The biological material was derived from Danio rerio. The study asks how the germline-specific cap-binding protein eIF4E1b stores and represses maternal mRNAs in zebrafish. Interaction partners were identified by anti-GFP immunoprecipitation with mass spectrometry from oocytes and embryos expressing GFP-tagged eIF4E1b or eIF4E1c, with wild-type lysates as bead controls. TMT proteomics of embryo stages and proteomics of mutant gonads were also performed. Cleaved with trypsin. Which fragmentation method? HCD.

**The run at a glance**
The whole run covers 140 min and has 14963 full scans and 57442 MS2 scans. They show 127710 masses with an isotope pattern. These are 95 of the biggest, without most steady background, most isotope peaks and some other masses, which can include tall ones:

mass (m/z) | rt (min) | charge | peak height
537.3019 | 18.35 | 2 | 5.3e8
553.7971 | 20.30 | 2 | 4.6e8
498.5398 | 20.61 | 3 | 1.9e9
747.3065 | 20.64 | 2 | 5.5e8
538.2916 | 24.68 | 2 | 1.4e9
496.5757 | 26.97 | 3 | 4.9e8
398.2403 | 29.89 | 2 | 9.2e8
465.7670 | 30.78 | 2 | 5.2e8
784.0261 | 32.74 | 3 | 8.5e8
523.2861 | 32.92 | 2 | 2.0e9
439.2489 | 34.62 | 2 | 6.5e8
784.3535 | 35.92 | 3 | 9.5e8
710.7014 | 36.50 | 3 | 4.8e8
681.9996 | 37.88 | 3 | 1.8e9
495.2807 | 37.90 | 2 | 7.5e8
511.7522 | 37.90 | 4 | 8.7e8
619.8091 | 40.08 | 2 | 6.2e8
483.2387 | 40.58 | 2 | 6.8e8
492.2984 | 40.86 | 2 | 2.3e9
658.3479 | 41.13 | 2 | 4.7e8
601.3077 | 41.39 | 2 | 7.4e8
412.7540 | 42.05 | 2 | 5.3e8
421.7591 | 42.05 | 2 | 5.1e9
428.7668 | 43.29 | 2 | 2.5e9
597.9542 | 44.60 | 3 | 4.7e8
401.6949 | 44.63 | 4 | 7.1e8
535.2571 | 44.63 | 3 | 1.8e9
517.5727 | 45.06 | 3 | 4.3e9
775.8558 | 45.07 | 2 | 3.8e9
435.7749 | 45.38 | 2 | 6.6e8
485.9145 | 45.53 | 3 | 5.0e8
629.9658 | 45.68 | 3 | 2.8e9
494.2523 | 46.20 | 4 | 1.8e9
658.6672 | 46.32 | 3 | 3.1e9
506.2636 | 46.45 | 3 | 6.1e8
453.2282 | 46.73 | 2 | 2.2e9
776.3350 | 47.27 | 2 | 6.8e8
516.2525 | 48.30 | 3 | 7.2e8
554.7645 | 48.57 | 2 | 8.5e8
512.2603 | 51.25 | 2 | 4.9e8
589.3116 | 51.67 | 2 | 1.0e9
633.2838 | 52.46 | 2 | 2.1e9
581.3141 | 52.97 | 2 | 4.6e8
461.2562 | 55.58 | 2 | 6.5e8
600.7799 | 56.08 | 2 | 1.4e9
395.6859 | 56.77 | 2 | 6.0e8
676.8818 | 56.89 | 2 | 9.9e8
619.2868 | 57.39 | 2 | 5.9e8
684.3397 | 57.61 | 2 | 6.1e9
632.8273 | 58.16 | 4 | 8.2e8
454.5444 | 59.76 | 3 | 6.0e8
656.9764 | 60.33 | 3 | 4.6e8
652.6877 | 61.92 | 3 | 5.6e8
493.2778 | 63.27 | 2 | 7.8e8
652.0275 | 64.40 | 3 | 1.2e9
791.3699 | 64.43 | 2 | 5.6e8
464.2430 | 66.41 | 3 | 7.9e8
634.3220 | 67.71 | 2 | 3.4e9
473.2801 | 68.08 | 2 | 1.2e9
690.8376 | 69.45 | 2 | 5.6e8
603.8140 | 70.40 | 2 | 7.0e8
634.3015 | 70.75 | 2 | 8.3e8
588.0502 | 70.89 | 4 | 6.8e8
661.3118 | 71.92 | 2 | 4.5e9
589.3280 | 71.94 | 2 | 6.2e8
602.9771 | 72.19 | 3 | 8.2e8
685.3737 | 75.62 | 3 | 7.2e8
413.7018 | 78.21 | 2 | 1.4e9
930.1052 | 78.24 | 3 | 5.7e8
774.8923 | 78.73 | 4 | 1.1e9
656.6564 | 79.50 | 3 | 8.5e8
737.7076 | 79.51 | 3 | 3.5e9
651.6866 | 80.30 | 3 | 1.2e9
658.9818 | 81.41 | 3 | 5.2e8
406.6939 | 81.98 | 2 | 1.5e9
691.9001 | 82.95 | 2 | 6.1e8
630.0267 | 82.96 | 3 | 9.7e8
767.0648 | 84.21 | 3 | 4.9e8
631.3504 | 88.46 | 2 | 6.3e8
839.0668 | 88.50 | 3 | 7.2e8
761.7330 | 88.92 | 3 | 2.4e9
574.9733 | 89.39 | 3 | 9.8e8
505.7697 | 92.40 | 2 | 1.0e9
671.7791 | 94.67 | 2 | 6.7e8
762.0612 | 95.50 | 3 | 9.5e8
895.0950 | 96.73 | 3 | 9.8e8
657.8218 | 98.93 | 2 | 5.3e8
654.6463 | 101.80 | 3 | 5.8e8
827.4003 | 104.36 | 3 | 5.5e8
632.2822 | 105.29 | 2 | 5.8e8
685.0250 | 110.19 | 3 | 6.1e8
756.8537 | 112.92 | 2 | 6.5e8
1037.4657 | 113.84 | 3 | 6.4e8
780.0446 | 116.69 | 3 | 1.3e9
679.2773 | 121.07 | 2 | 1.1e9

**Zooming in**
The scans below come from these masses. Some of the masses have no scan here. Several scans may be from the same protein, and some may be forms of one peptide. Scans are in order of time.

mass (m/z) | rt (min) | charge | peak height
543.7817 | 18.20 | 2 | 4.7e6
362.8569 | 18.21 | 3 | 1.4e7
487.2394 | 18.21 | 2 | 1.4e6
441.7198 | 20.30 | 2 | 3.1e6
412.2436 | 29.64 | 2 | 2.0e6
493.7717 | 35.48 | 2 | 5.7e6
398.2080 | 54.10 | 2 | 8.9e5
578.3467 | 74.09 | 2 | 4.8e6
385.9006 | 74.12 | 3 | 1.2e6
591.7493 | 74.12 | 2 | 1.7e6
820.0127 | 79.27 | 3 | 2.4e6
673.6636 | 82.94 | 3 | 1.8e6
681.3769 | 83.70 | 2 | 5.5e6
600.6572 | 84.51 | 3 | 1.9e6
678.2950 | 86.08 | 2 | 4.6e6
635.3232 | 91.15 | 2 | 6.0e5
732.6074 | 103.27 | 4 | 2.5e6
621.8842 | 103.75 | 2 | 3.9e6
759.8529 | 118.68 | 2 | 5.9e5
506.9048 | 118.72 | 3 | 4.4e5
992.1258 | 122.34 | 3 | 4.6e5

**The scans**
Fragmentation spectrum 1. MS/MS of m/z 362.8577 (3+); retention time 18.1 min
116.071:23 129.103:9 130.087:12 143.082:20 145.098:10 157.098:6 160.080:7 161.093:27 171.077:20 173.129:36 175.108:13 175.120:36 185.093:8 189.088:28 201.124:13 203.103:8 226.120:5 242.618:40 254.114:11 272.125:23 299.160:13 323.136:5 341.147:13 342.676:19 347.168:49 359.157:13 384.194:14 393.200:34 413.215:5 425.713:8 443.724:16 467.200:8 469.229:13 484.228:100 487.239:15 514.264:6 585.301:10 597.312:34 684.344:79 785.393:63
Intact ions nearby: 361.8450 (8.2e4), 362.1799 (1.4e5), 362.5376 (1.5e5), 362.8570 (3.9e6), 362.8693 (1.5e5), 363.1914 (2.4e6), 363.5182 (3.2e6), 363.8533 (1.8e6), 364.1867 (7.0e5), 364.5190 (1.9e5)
Putative IDs:
* ISTTSIHGDR, confident, 99%
Protein: Probable ATP-dependent RNA helicase DDX4 isoform X1 (ddx4, A0AC58GIH0)
Interpreted peaks:
175.120: y1
347.168: y3
484.228: y4
242.618: y4^2
597.312: y5
299.160: y5^2
684.344: y6
342.676: y6^2
785.393: y7
393.200: y7^2
443.724: y8^2
487.239: y9^2
201.124: b2
467.200: y4-NH3
384.194: y7-H2O^2
173.129: a2
161.093: internal ST-CO
171.077: internal ST-H2O
175.108: internal TT-CO
185.093: internal TT-H2O
189.088: internal ST
203.103: internal TT

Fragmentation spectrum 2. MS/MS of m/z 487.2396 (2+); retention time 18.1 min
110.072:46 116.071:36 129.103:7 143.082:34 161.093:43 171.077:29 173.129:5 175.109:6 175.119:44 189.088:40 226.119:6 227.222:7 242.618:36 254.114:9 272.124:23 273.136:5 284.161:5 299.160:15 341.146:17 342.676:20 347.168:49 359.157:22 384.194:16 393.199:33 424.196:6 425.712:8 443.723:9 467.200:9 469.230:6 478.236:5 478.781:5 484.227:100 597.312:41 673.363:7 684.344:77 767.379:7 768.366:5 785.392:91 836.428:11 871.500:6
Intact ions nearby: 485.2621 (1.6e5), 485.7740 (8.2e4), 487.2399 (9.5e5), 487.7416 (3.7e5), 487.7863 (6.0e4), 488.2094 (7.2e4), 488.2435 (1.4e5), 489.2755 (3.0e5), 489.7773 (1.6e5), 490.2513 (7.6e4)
Compared with scan 1, this peptide measures about 113.09 Da lighter. The two peak together, so the shorter may have broken off the longer in the ion source. The peaks in common include that scan's y3, y4, y4^2, y5, y5^2, y7, y7^2 and y8^2.
Putative IDs:
* STTSIHGDR, confident, 99%
Protein: Probable ATP-dependent RNA helicase DDX4 isoform X1 (ddx4, A0AC58GIH0)
Interpreted peaks:
175.119: y1
347.168: y3
484.227: y4
242.618: y4^2
597.312: y5
299.160: y5^2
785.392: y7
393.199: y7^2
443.723: y8^2
189.088: b2
467.200: y4-NH3
767.379: y7-H2O
768.366: y7-NH3
384.194: y7-H2O^2
171.077: b2-H2O
272.124: b3-H2O
359.157: b4-H2O
161.093: a2
478.236: precursor-H2O^2
110.072: immonium H

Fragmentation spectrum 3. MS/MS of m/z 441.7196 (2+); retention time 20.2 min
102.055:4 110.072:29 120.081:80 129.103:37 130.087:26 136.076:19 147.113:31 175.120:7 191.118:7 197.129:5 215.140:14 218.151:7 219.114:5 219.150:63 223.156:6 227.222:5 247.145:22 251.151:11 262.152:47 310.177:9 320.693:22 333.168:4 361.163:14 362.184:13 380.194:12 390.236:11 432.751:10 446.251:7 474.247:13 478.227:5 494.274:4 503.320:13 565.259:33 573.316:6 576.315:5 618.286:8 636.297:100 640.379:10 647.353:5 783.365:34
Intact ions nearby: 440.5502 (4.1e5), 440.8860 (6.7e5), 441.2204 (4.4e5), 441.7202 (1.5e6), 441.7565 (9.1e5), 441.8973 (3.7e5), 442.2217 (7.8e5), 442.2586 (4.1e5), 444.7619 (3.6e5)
Putative IDs:
* VFASTDSR, confident, 99%
Protein: Probable ATP-dependent RNA helicase DDX4 isoform X1 (ddx4, A0AC58GIH0)
Interpreted peaks:
175.120: y1
262.152: y2
478.227: y4
565.259: y5
636.297: y6
783.365: y7
247.145: b2
618.286: y6-H2O
219.150: a2
191.118: internal FA-CO
219.114: internal FA
120.081: immonium F
Probable second peptide in the scan: ELHITAAK, 2+, precursor 441.76. Ions: y1 147.113, y2 218.151, b3 380.194, y4 390.236, y5 503.320, y6 640.379

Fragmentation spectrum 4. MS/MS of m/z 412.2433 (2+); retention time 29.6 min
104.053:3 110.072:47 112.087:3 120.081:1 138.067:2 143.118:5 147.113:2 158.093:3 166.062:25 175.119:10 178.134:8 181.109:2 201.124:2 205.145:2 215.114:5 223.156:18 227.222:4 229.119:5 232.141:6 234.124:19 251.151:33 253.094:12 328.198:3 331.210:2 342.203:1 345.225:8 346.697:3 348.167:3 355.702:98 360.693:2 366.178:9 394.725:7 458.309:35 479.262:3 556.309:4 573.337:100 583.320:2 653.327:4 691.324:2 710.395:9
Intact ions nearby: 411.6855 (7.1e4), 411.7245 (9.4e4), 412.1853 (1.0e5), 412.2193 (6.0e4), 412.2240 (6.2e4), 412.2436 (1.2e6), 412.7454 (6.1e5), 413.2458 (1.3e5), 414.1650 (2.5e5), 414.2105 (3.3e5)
Putative IDs:
* LHDLIGR, confident, 99%
Protein: Probable ATP-dependent RNA helicase DDX4 isoform X1 (ddx4, A0AC58GIH0)
Interpreted peaks:
175.119: y1
232.141: y2
345.225: y3
458.309: y4
573.337: y5
710.395: y6
355.702: y6^2
251.151: b2
366.178: b3
479.262: b4
158.093: y1-NH3
215.114: y2-NH3
328.198: y3-NH3
556.309: y5-NH3
346.697: y6-H2O^2
348.167: b3-H2O
223.156: a2
201.124: internal DL-CO
229.119: internal DL
253.094: internal HD
342.203: internal DLI
110.072: immonium H
112.087: immonium R-NH3

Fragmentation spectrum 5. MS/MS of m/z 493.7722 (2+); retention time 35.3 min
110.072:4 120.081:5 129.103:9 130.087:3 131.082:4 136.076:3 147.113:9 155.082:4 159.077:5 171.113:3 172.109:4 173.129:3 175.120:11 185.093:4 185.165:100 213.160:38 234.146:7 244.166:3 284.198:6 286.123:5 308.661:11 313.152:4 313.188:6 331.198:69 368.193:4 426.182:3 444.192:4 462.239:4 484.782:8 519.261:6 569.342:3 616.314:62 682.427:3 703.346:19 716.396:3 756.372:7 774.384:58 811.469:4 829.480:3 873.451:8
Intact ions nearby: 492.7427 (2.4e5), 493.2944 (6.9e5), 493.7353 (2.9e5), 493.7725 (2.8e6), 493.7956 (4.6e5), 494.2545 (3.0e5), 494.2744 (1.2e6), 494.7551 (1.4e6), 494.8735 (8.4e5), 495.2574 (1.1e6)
Putative IDs:
* LVASPGMPSK, confident, 99%
Protein: Probable ATP-dependent RNA helicase DDX4 isoform X1 (ddx4, A0AC58GIH0)
Interpreted peaks:
147.113: y1
234.146: y2
331.198: y3
462.239: y4
519.261: y5
616.314: y6
308.661: y6^2
703.346: y7
774.384: y8
873.451: y9
213.160: b2
284.198: b3
129.103: y1-H2O
130.087: y1-NH3
313.188: y3-H2O
756.372: y8-H2O
185.165: a2
131.082: internal AS-CO
155.082: internal PG
159.077: internal AS
171.113: internal VA
185.093: internal SP
286.123: internal PGM
313.152: internal ASPG

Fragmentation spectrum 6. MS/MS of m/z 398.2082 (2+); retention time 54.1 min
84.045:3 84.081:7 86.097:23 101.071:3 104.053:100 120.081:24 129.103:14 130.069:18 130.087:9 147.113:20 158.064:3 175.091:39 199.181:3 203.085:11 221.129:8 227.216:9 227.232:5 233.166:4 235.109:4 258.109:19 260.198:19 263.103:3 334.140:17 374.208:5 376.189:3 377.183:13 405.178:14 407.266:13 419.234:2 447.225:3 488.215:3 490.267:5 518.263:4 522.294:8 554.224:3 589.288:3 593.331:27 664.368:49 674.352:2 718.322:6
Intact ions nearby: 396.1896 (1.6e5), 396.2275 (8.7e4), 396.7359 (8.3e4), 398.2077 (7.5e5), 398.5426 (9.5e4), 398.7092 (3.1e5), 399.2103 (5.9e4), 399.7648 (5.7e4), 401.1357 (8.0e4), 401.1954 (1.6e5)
Putative IDs:
* MAADFLK, confident, 99%
Protein: Probable ATP-dependent RNA helicase DDX4 isoform X1 (ddx4, A0AC58GIH0)
Interpreted peaks:
147.113: y1
260.198: y2
407.266: y3
522.294: y4
593.331: y5
664.368: y6
203.085: b2
129.103: y1-H2O
130.087: y1-NH3
175.091: a2
235.109: internal DF-CO
258.109: internal AAD
263.103: internal DF
334.140: internal ADF
376.189: internal DFL
405.178: internal AADF
447.225: internal ADFL
84.081: immonium K-NH3
86.097: immonium L/I
104.053: immonium M
120.081: immonium F

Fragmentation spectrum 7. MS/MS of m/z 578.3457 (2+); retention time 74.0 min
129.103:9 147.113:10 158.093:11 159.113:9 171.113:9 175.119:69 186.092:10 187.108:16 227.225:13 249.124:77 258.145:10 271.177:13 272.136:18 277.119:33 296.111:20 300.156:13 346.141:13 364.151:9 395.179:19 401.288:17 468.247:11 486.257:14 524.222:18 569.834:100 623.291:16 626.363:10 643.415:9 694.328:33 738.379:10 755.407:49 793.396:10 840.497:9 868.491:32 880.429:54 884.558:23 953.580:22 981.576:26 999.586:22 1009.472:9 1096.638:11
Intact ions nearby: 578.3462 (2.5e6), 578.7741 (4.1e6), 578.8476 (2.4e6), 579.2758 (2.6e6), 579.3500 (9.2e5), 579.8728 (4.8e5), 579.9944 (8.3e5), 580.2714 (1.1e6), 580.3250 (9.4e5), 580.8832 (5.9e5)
Putative IDs:
* RDQLLELLR, confident, 99%
Protein: Probable ATP-dependent RNA helicase DDX4 isoform X1 (ddx4, A0AC58GIH0)
Interpreted peaks:
175.119: y1
401.288: y3
643.415: y5
884.558: y7
999.586: y8
272.136: b2
626.363: b5
755.407: b6
868.491: b7
981.576: b8
158.093: y1-NH3
271.177: y2-NH3
738.379: b6-NH3
840.497: a7
953.580: a8
569.834: precursor-NH3^2

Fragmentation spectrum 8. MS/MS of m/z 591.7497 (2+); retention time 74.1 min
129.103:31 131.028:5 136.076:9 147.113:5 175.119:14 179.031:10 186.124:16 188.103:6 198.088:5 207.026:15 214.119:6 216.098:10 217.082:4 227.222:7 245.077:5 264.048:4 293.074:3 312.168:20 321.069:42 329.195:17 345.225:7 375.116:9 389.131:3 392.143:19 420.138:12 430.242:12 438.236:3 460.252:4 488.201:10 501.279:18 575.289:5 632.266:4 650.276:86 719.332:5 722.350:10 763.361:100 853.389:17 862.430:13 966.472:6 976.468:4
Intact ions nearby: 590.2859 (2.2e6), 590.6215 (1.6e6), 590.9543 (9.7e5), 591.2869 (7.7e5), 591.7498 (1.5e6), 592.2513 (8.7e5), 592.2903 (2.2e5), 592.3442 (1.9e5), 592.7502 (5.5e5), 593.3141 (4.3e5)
Putative IDs:
* GC[+45.9877]NVLC[+45.9877]ATPGR, probable, 90%
Protein: Probable ATP-dependent RNA helicase DDX4 isoform X1 (ddx4, A0AC58GIH0)
Interpreted peaks:
175.119: y1
329.195: y3
430.242: y4
501.279: y5
650.276: y6
763.361: y7
862.430: y8
976.468: y9
207.026: b2
321.069: b3
420.138: b4
312.168: y3-NH3
632.266: y6-H2O
179.031: a2
293.074: a3
392.143: a4
186.124: internal NV-CO
214.119: internal NV
264.048: internal C[+45.9877]N

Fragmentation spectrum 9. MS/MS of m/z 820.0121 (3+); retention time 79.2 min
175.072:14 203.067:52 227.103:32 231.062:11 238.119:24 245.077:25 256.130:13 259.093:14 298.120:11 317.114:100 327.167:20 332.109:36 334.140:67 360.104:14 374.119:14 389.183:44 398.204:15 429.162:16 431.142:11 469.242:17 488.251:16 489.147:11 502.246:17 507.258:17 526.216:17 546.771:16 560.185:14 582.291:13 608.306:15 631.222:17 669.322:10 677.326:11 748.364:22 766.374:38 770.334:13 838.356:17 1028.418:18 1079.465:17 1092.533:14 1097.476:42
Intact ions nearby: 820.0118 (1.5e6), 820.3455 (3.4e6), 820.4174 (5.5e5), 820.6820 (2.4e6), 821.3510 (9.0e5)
Putative IDs:
* SDEPPPSQTSAPSAAAAADDEEWE, probable, 90%
Protein: Probable ATP-dependent RNA helicase DDX4 isoform X1 (ddx4, A0AC58GIH0)
Interpreted peaks:
334.140: y2
203.067: b2
332.109: b3
429.162: b4
526.216: b5
838.356: b8
1097.476: b11
1079.465: b11-H2O
175.072: a2
238.119: internal SAP-H2O
256.130: internal SAP
327.167: internal APSA
360.104: internal DDE
374.119: internal DEE
398.204: internal PSAAA
431.142: internal ADDE
469.242: internal PSAAAA
489.147: internal DDEE
507.258: internal PPPSQ
608.306: internal PPPSQT

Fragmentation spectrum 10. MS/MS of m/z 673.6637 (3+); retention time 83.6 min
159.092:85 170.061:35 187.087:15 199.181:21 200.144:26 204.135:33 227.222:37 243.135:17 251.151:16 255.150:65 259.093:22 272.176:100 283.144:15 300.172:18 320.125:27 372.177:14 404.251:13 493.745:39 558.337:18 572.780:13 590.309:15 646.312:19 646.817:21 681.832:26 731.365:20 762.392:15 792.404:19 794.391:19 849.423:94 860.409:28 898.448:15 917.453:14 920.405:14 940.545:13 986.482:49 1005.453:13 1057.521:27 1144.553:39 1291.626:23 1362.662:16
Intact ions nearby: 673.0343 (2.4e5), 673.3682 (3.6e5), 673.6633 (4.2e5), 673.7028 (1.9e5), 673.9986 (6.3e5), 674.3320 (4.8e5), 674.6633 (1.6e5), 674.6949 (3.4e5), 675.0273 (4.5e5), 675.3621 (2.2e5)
Putative IDs:
* WLEEVAFSAHGTTGFNPR, confident, 99%
Protein: Probable ATP-dependent RNA helicase DDX4 isoform X1 (ddx4, A0AC58GIH0)
Interpreted peaks:
272.176: y2
590.309: y5
792.404: y7
849.423: y8
986.482: y9
493.745: y9^2
1057.521: y10
1144.553: y11
572.780: y11^2
1291.626: y12
646.312: y12^2
1362.662: y13
681.832: y13^2
731.365: y14^2
860.409: y16^2
300.172: b2
255.150: y2-NH3
243.135: internal LE
259.093: internal EE
372.177: internal LEE
159.092: immonium W
646.817: y12^2 13C

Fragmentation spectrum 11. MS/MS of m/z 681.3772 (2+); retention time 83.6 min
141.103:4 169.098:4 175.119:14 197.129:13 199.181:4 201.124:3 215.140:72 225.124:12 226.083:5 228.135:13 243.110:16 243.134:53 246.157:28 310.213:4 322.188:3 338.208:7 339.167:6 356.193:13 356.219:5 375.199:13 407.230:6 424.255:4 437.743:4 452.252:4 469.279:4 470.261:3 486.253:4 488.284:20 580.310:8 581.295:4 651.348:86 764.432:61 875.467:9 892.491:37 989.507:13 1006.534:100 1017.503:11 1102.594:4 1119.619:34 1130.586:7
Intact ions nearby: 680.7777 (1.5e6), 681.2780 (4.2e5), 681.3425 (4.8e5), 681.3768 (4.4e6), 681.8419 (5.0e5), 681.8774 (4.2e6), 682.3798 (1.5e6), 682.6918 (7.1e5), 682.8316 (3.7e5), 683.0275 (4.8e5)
Putative IDs:
* ELINQIYLEAR, confident, 99%
Protein: Probable ATP-dependent RNA helicase DDX4 isoform X1 (ddx4, A0AC58GIH0)
Interpreted peaks:
175.119: y1
246.157: y2
375.199: y3
488.284: y4
651.348: y5
764.432: y6
892.491: y7
1006.534: y8
1119.619: y9
243.134: b2
356.219: b3
470.261: b4
875.467: y7-NH3
437.743: y7-H2O^2
989.507: y8-NH3
1102.594: y9-NH3
225.124: b2-H2O
338.208: b3-H2O
452.252: b4-H2O
580.310: b5-H2O
581.295: b5-NH3
215.140: a2
228.135: internal IN
243.110: internal NQ
356.193: internal INQ
469.279: internal LINQ

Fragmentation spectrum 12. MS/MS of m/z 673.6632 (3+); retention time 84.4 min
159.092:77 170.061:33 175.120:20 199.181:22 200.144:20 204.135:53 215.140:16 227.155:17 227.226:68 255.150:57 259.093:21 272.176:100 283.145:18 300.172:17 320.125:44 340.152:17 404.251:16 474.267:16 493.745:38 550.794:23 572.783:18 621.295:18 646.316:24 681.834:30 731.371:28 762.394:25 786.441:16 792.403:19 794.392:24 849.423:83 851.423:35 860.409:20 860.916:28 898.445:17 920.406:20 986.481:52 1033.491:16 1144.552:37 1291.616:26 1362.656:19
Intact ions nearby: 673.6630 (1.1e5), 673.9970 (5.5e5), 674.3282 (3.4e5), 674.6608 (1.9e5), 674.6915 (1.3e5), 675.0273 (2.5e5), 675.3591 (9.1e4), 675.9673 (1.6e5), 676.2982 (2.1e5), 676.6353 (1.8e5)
Same precursor as scan 10. The peaks in common include scan 10's y11, y11^2, y12, y12^2, y13, y13^2, y14^2 and y16^2.
Putative IDs:
* WLEEVAFSAHGTTGFNPR, confident, 99%
Protein: Probable ATP-dependent RNA helicase DDX4 isoform X1 (ddx4, A0AC58GIH0)
Interpreted peaks:
175.120: y1
272.176: y2
792.403: y7
849.423: y8
986.481: y9
493.745: y9^2
1144.552: y11
572.783: y11^2
1291.616: y12
646.316: y12^2
1362.656: y13
681.834: y13^2
731.371: y14^2
860.409: y16^2
300.172: b2
1033.491: b9
255.150: y2-NH3
259.093: internal EE
159.092: immonium W
860.916: y16^2 13C

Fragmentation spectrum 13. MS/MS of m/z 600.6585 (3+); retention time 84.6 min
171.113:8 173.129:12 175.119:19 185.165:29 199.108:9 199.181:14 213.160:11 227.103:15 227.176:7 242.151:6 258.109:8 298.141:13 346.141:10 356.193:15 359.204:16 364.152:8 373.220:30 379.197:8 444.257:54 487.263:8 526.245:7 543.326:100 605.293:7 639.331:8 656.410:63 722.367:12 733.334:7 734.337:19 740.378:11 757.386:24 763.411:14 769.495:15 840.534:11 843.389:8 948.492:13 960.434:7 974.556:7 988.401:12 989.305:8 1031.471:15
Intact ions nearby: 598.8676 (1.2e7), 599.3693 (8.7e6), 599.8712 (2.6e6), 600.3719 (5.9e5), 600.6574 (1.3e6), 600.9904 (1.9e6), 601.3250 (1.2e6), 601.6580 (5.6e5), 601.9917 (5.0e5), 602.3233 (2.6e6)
Putative IDs:
* FSEIQEPEAIIVAPTR, confident, 99%
Protein: Probable ATP-dependent RNA helicase DDX4 isoform X1 (ddx4, A0AC58GIH0)
Interpreted peaks:
175.119: y1
373.220: y3
444.257: y4
543.326: y5
656.410: y6
769.495: y7
840.534: y8
364.152: b3
605.293: b5
734.337: b6
960.434: b8
1031.471: b9
356.193: y3-NH3
346.141: b3-H2O
171.113: internal VA
185.165: internal IV-CO
199.108: internal PT
199.181: internal II-CO
213.160: internal IV
227.103: internal EP
227.176: internal II
242.151: internal IQ
258.109: internal QE
298.141: internal PEA

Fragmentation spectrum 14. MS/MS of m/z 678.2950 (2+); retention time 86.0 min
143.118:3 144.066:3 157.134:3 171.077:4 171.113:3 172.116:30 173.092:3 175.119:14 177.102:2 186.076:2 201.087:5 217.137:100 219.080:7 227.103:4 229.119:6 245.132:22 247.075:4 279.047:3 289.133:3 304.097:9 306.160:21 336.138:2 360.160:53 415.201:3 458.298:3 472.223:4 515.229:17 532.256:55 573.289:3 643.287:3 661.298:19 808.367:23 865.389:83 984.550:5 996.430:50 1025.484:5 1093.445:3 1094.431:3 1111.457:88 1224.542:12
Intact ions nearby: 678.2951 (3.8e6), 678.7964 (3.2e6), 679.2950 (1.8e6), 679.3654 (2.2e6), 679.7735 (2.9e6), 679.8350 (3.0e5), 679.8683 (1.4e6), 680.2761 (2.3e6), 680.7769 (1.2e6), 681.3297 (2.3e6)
Putative IDs:
* MLDMGFEPEMR, confident, 99%
Protein: Probable ATP-dependent RNA helicase DDX4 isoform X1 (ddx4, A0AC58GIH0)
Interpreted peaks:
175.119: y1
306.160: y2
532.256: y4
661.298: y5
808.367: y6
865.389: y7
996.430: y8
1111.457: y9
1224.542: y10
245.132: b2
360.160: b3
289.133: y2-NH3
515.229: y4-NH3
643.287: y5-H2O
1093.445: y9-H2O
1094.431: y9-NH3
217.137: a2
219.080: internal DM-CO
227.103: internal EP
229.119: internal LD
247.075: internal DM
304.097: internal DMG
336.138: internal MGF

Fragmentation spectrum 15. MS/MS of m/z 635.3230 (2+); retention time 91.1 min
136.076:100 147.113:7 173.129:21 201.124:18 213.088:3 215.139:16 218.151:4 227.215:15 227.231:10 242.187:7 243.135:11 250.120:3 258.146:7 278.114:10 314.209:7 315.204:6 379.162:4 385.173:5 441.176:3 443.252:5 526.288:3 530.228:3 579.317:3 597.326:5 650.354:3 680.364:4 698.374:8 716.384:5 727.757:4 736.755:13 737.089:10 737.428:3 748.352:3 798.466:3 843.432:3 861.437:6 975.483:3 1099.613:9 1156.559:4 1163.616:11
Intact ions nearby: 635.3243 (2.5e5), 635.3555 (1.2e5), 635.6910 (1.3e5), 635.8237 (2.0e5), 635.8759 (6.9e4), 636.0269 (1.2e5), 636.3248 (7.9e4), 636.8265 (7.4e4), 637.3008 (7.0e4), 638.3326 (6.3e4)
Putative IDs: no peptide assigned

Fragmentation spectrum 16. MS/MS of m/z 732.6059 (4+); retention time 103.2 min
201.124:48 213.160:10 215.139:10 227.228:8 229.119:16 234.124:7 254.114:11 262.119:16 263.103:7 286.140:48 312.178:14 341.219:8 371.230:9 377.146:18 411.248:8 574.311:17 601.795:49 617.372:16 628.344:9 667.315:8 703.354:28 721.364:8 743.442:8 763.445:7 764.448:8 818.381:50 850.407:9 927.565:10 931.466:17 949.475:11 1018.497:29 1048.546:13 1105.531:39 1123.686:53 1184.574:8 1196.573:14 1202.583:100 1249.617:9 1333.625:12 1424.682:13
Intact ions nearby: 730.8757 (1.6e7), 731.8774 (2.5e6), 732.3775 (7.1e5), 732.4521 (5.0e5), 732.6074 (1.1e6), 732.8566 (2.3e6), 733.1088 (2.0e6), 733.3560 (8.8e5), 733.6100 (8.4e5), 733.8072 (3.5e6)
Putative IDs:
* GLDIEQVQHVVNFDMPSSIDEYVHR, probable, 90%
Protein: Probable ATP-dependent RNA helicase DDX4 isoform X1 (ddx4, A0AC58GIH0)
Interpreted peaks:
312.178: y2
411.248: y3
574.311: y4
703.354: y5
818.381: y6
931.466: y7
1018.497: y8
1105.531: y9
1202.583: y10
601.795: y10^2
1333.625: y11
667.315: y11^2
286.140: b3
1184.574: y10-H2O
201.124: internal SI
229.119: internal LD
234.124: internal NF-CO
262.119: internal NF
263.103: internal FD
377.146: internal NFD
Probable second peptide in the scan: LVQPVALQLVLDR, 2+, precursor 732.45. Ions: b2 213.160, b3 341.219, y6 743.442, y8 927.565, y10 1123.686

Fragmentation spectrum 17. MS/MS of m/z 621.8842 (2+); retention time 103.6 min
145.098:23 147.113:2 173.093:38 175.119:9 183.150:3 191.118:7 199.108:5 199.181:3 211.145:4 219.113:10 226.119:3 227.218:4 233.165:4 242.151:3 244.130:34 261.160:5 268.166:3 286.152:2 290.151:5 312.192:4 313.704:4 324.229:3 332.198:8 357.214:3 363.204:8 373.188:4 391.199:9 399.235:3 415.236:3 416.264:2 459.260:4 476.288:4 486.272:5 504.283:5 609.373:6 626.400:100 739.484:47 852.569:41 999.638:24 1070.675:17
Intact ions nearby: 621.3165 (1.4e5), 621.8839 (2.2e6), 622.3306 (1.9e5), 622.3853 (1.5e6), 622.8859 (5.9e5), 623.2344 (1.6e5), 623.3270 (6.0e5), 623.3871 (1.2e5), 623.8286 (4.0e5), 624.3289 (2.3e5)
Putative IDs:
* TAAFLLPILQR, confident, 99%
Protein: Probable ATP-dependent RNA helicase DDX4 isoform X1 (ddx4, A0AC58GIH0)
Interpreted peaks:
175.119: y1
416.264: y3
626.400: y5
313.704: y5^2
739.484: y6
852.569: y7
999.638: y8
1070.675: y9
173.093: b2
244.130: b3
391.199: b4
504.283: b5
286.152: y2-NH3
399.235: y3-NH3
609.373: y5-NH3
226.119: b3-H2O
373.188: b4-H2O
486.272: b5-H2O
145.098: a2
363.204: a4
476.288: a5
183.150: internal LP-CO
191.118: internal AF-CO
211.145: internal LP
219.113: internal AF
233.165: internal FL-CO
242.151: internal LQ
261.160: internal FL
290.151: internal AAF
324.229: internal LLP
332.198: internal AFL

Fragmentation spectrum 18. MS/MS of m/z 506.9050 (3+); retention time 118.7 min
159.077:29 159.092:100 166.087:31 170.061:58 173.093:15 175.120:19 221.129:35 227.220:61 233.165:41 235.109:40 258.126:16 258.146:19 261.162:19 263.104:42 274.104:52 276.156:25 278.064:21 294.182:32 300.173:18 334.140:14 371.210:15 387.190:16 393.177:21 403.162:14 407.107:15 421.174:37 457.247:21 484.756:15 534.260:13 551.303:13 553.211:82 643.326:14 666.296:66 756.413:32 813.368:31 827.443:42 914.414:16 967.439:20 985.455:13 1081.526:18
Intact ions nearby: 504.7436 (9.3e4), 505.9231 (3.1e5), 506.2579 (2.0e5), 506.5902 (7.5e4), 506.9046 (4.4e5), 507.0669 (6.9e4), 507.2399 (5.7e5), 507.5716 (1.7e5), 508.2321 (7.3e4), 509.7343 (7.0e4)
Putative IDs:
* SADFIATFLC[+45.9877]QEK, probable, 90%
Protein: Probable ATP-dependent RNA helicase DDX4 isoform X1 (ddx4, A0AC58GIH0)
Interpreted peaks:
276.156: y2
553.211: y4
666.296: y5
813.368: y6
914.414: y7
985.455: y8
159.077: b2
274.104: b3
421.174: b4
534.260: b5
258.146: y2-H2O
387.190: y3-NH3
967.439: y8-H2O
403.162: b4-H2O
393.177: a4
334.140: internal ADF
407.107: internal C[+45.9877]QE
Probable second peptide in the scan: WALWYFK, 2+, precursor 507.27. Ions: b2 258.126, y2 294.182, b3 371.210, y3 457.247, y4 643.326, y5 756.413, y6 827.443

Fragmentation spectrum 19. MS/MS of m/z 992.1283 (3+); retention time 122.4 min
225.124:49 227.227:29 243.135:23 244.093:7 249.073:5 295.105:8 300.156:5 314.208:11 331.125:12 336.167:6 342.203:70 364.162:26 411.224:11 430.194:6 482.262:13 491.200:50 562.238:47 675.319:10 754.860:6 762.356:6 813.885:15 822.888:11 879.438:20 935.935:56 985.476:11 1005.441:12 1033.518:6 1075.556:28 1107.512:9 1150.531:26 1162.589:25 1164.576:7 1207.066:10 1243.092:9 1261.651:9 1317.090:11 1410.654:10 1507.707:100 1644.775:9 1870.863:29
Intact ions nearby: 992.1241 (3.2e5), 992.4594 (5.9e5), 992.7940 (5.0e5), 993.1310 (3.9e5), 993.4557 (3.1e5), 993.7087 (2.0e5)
Putative IDs:
* [+42.0106]-SLVC[+45.9877]AISNEVPEHPC[+45.9877]VSPVSNQVFER, probable, 90%
Protein: Pre-mRNA-processing factor 19 (prpf19, Q7ZV92)
Interpreted peaks:
879.438: y7
1075.556: y9
1162.589: y10
1261.651: y11
1410.654: y12
1507.707: y13
1644.775: y14
822.888: y14^2
1870.863: y16
935.935: y16^2
985.476: y17^2
1150.531: y20^2
1207.066: y21^2
1317.090: y23^2
243.135: b2
342.203: b3
491.200: b4
562.238: b5
675.319: b6
762.356: b7
1005.441: b9
813.885: y14-H2O^2
225.124: b2-H2O
314.208: a3
244.093: internal NE
249.073: internal VC[+45.9877]
331.125: internal SNE
364.162: internal PEH
430.194: internal SNEV

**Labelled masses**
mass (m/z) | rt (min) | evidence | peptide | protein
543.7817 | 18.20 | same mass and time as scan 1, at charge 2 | ISTTSIHGDR | ddx4
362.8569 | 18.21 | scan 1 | ISTTSIHGDR | ddx4
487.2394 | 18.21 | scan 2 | STTSIHGDR | ddx4
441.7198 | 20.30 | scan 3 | VFASTDSR | ddx4
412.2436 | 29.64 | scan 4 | LHDLIGR | ddx4
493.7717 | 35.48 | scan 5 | LVASPGMPSK | ddx4
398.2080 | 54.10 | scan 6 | MAADFLK | ddx4
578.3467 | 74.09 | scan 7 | RDQLLELLR | ddx4
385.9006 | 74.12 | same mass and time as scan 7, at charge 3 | RDQLLELLR | ddx4
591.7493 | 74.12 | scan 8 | GC[+45.9877]NVLC[+45.9877]ATPGR | ddx4
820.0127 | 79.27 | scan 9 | SDEPPPSQTSAPSAAAAADDEEWE | ddx4
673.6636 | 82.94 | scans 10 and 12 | WLEEVAFSAHGTTGFNPR | ddx4
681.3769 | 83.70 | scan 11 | ELINQIYLEAR | ddx4
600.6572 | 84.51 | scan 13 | FSEIQEPEAIIVAPTR | ddx4
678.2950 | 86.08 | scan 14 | MLDMGFEPEMR | ddx4
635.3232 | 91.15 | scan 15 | unassigned | -
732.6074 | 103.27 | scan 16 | GLDIEQVQHVVNFDMPSSIDEYVHR | ddx4
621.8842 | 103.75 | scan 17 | TAAFLLPILQR | ddx4
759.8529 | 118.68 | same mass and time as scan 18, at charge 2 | SADFIATFLC[+45.9877]QEK | ddx4
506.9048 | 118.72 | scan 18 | SADFIATFLC[+45.9877]QEK | ddx4
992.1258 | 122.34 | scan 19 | [+42.0106]-SLVC[+45.9877]AISNEVPEHPC[+45.9877]VSPVSNQVFER | prpf19

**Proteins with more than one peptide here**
- Scans 1, 2, 3, 4, 5, 6, 7, 8, 9, 10, 11, 12, 13, 14, 16, 17 and 18: 16 peptides of Probable ATP-dependent RNA helicase DDX4 isoform X1 (ddx4, A0AC58GIH0). These scans cover residues 408-418, 429-455, 484-501, 520-530, 532-541, 560-566, 597-605, 621-643, 672-696, 739-756, 759-766 and 773-796 of its 796 residues.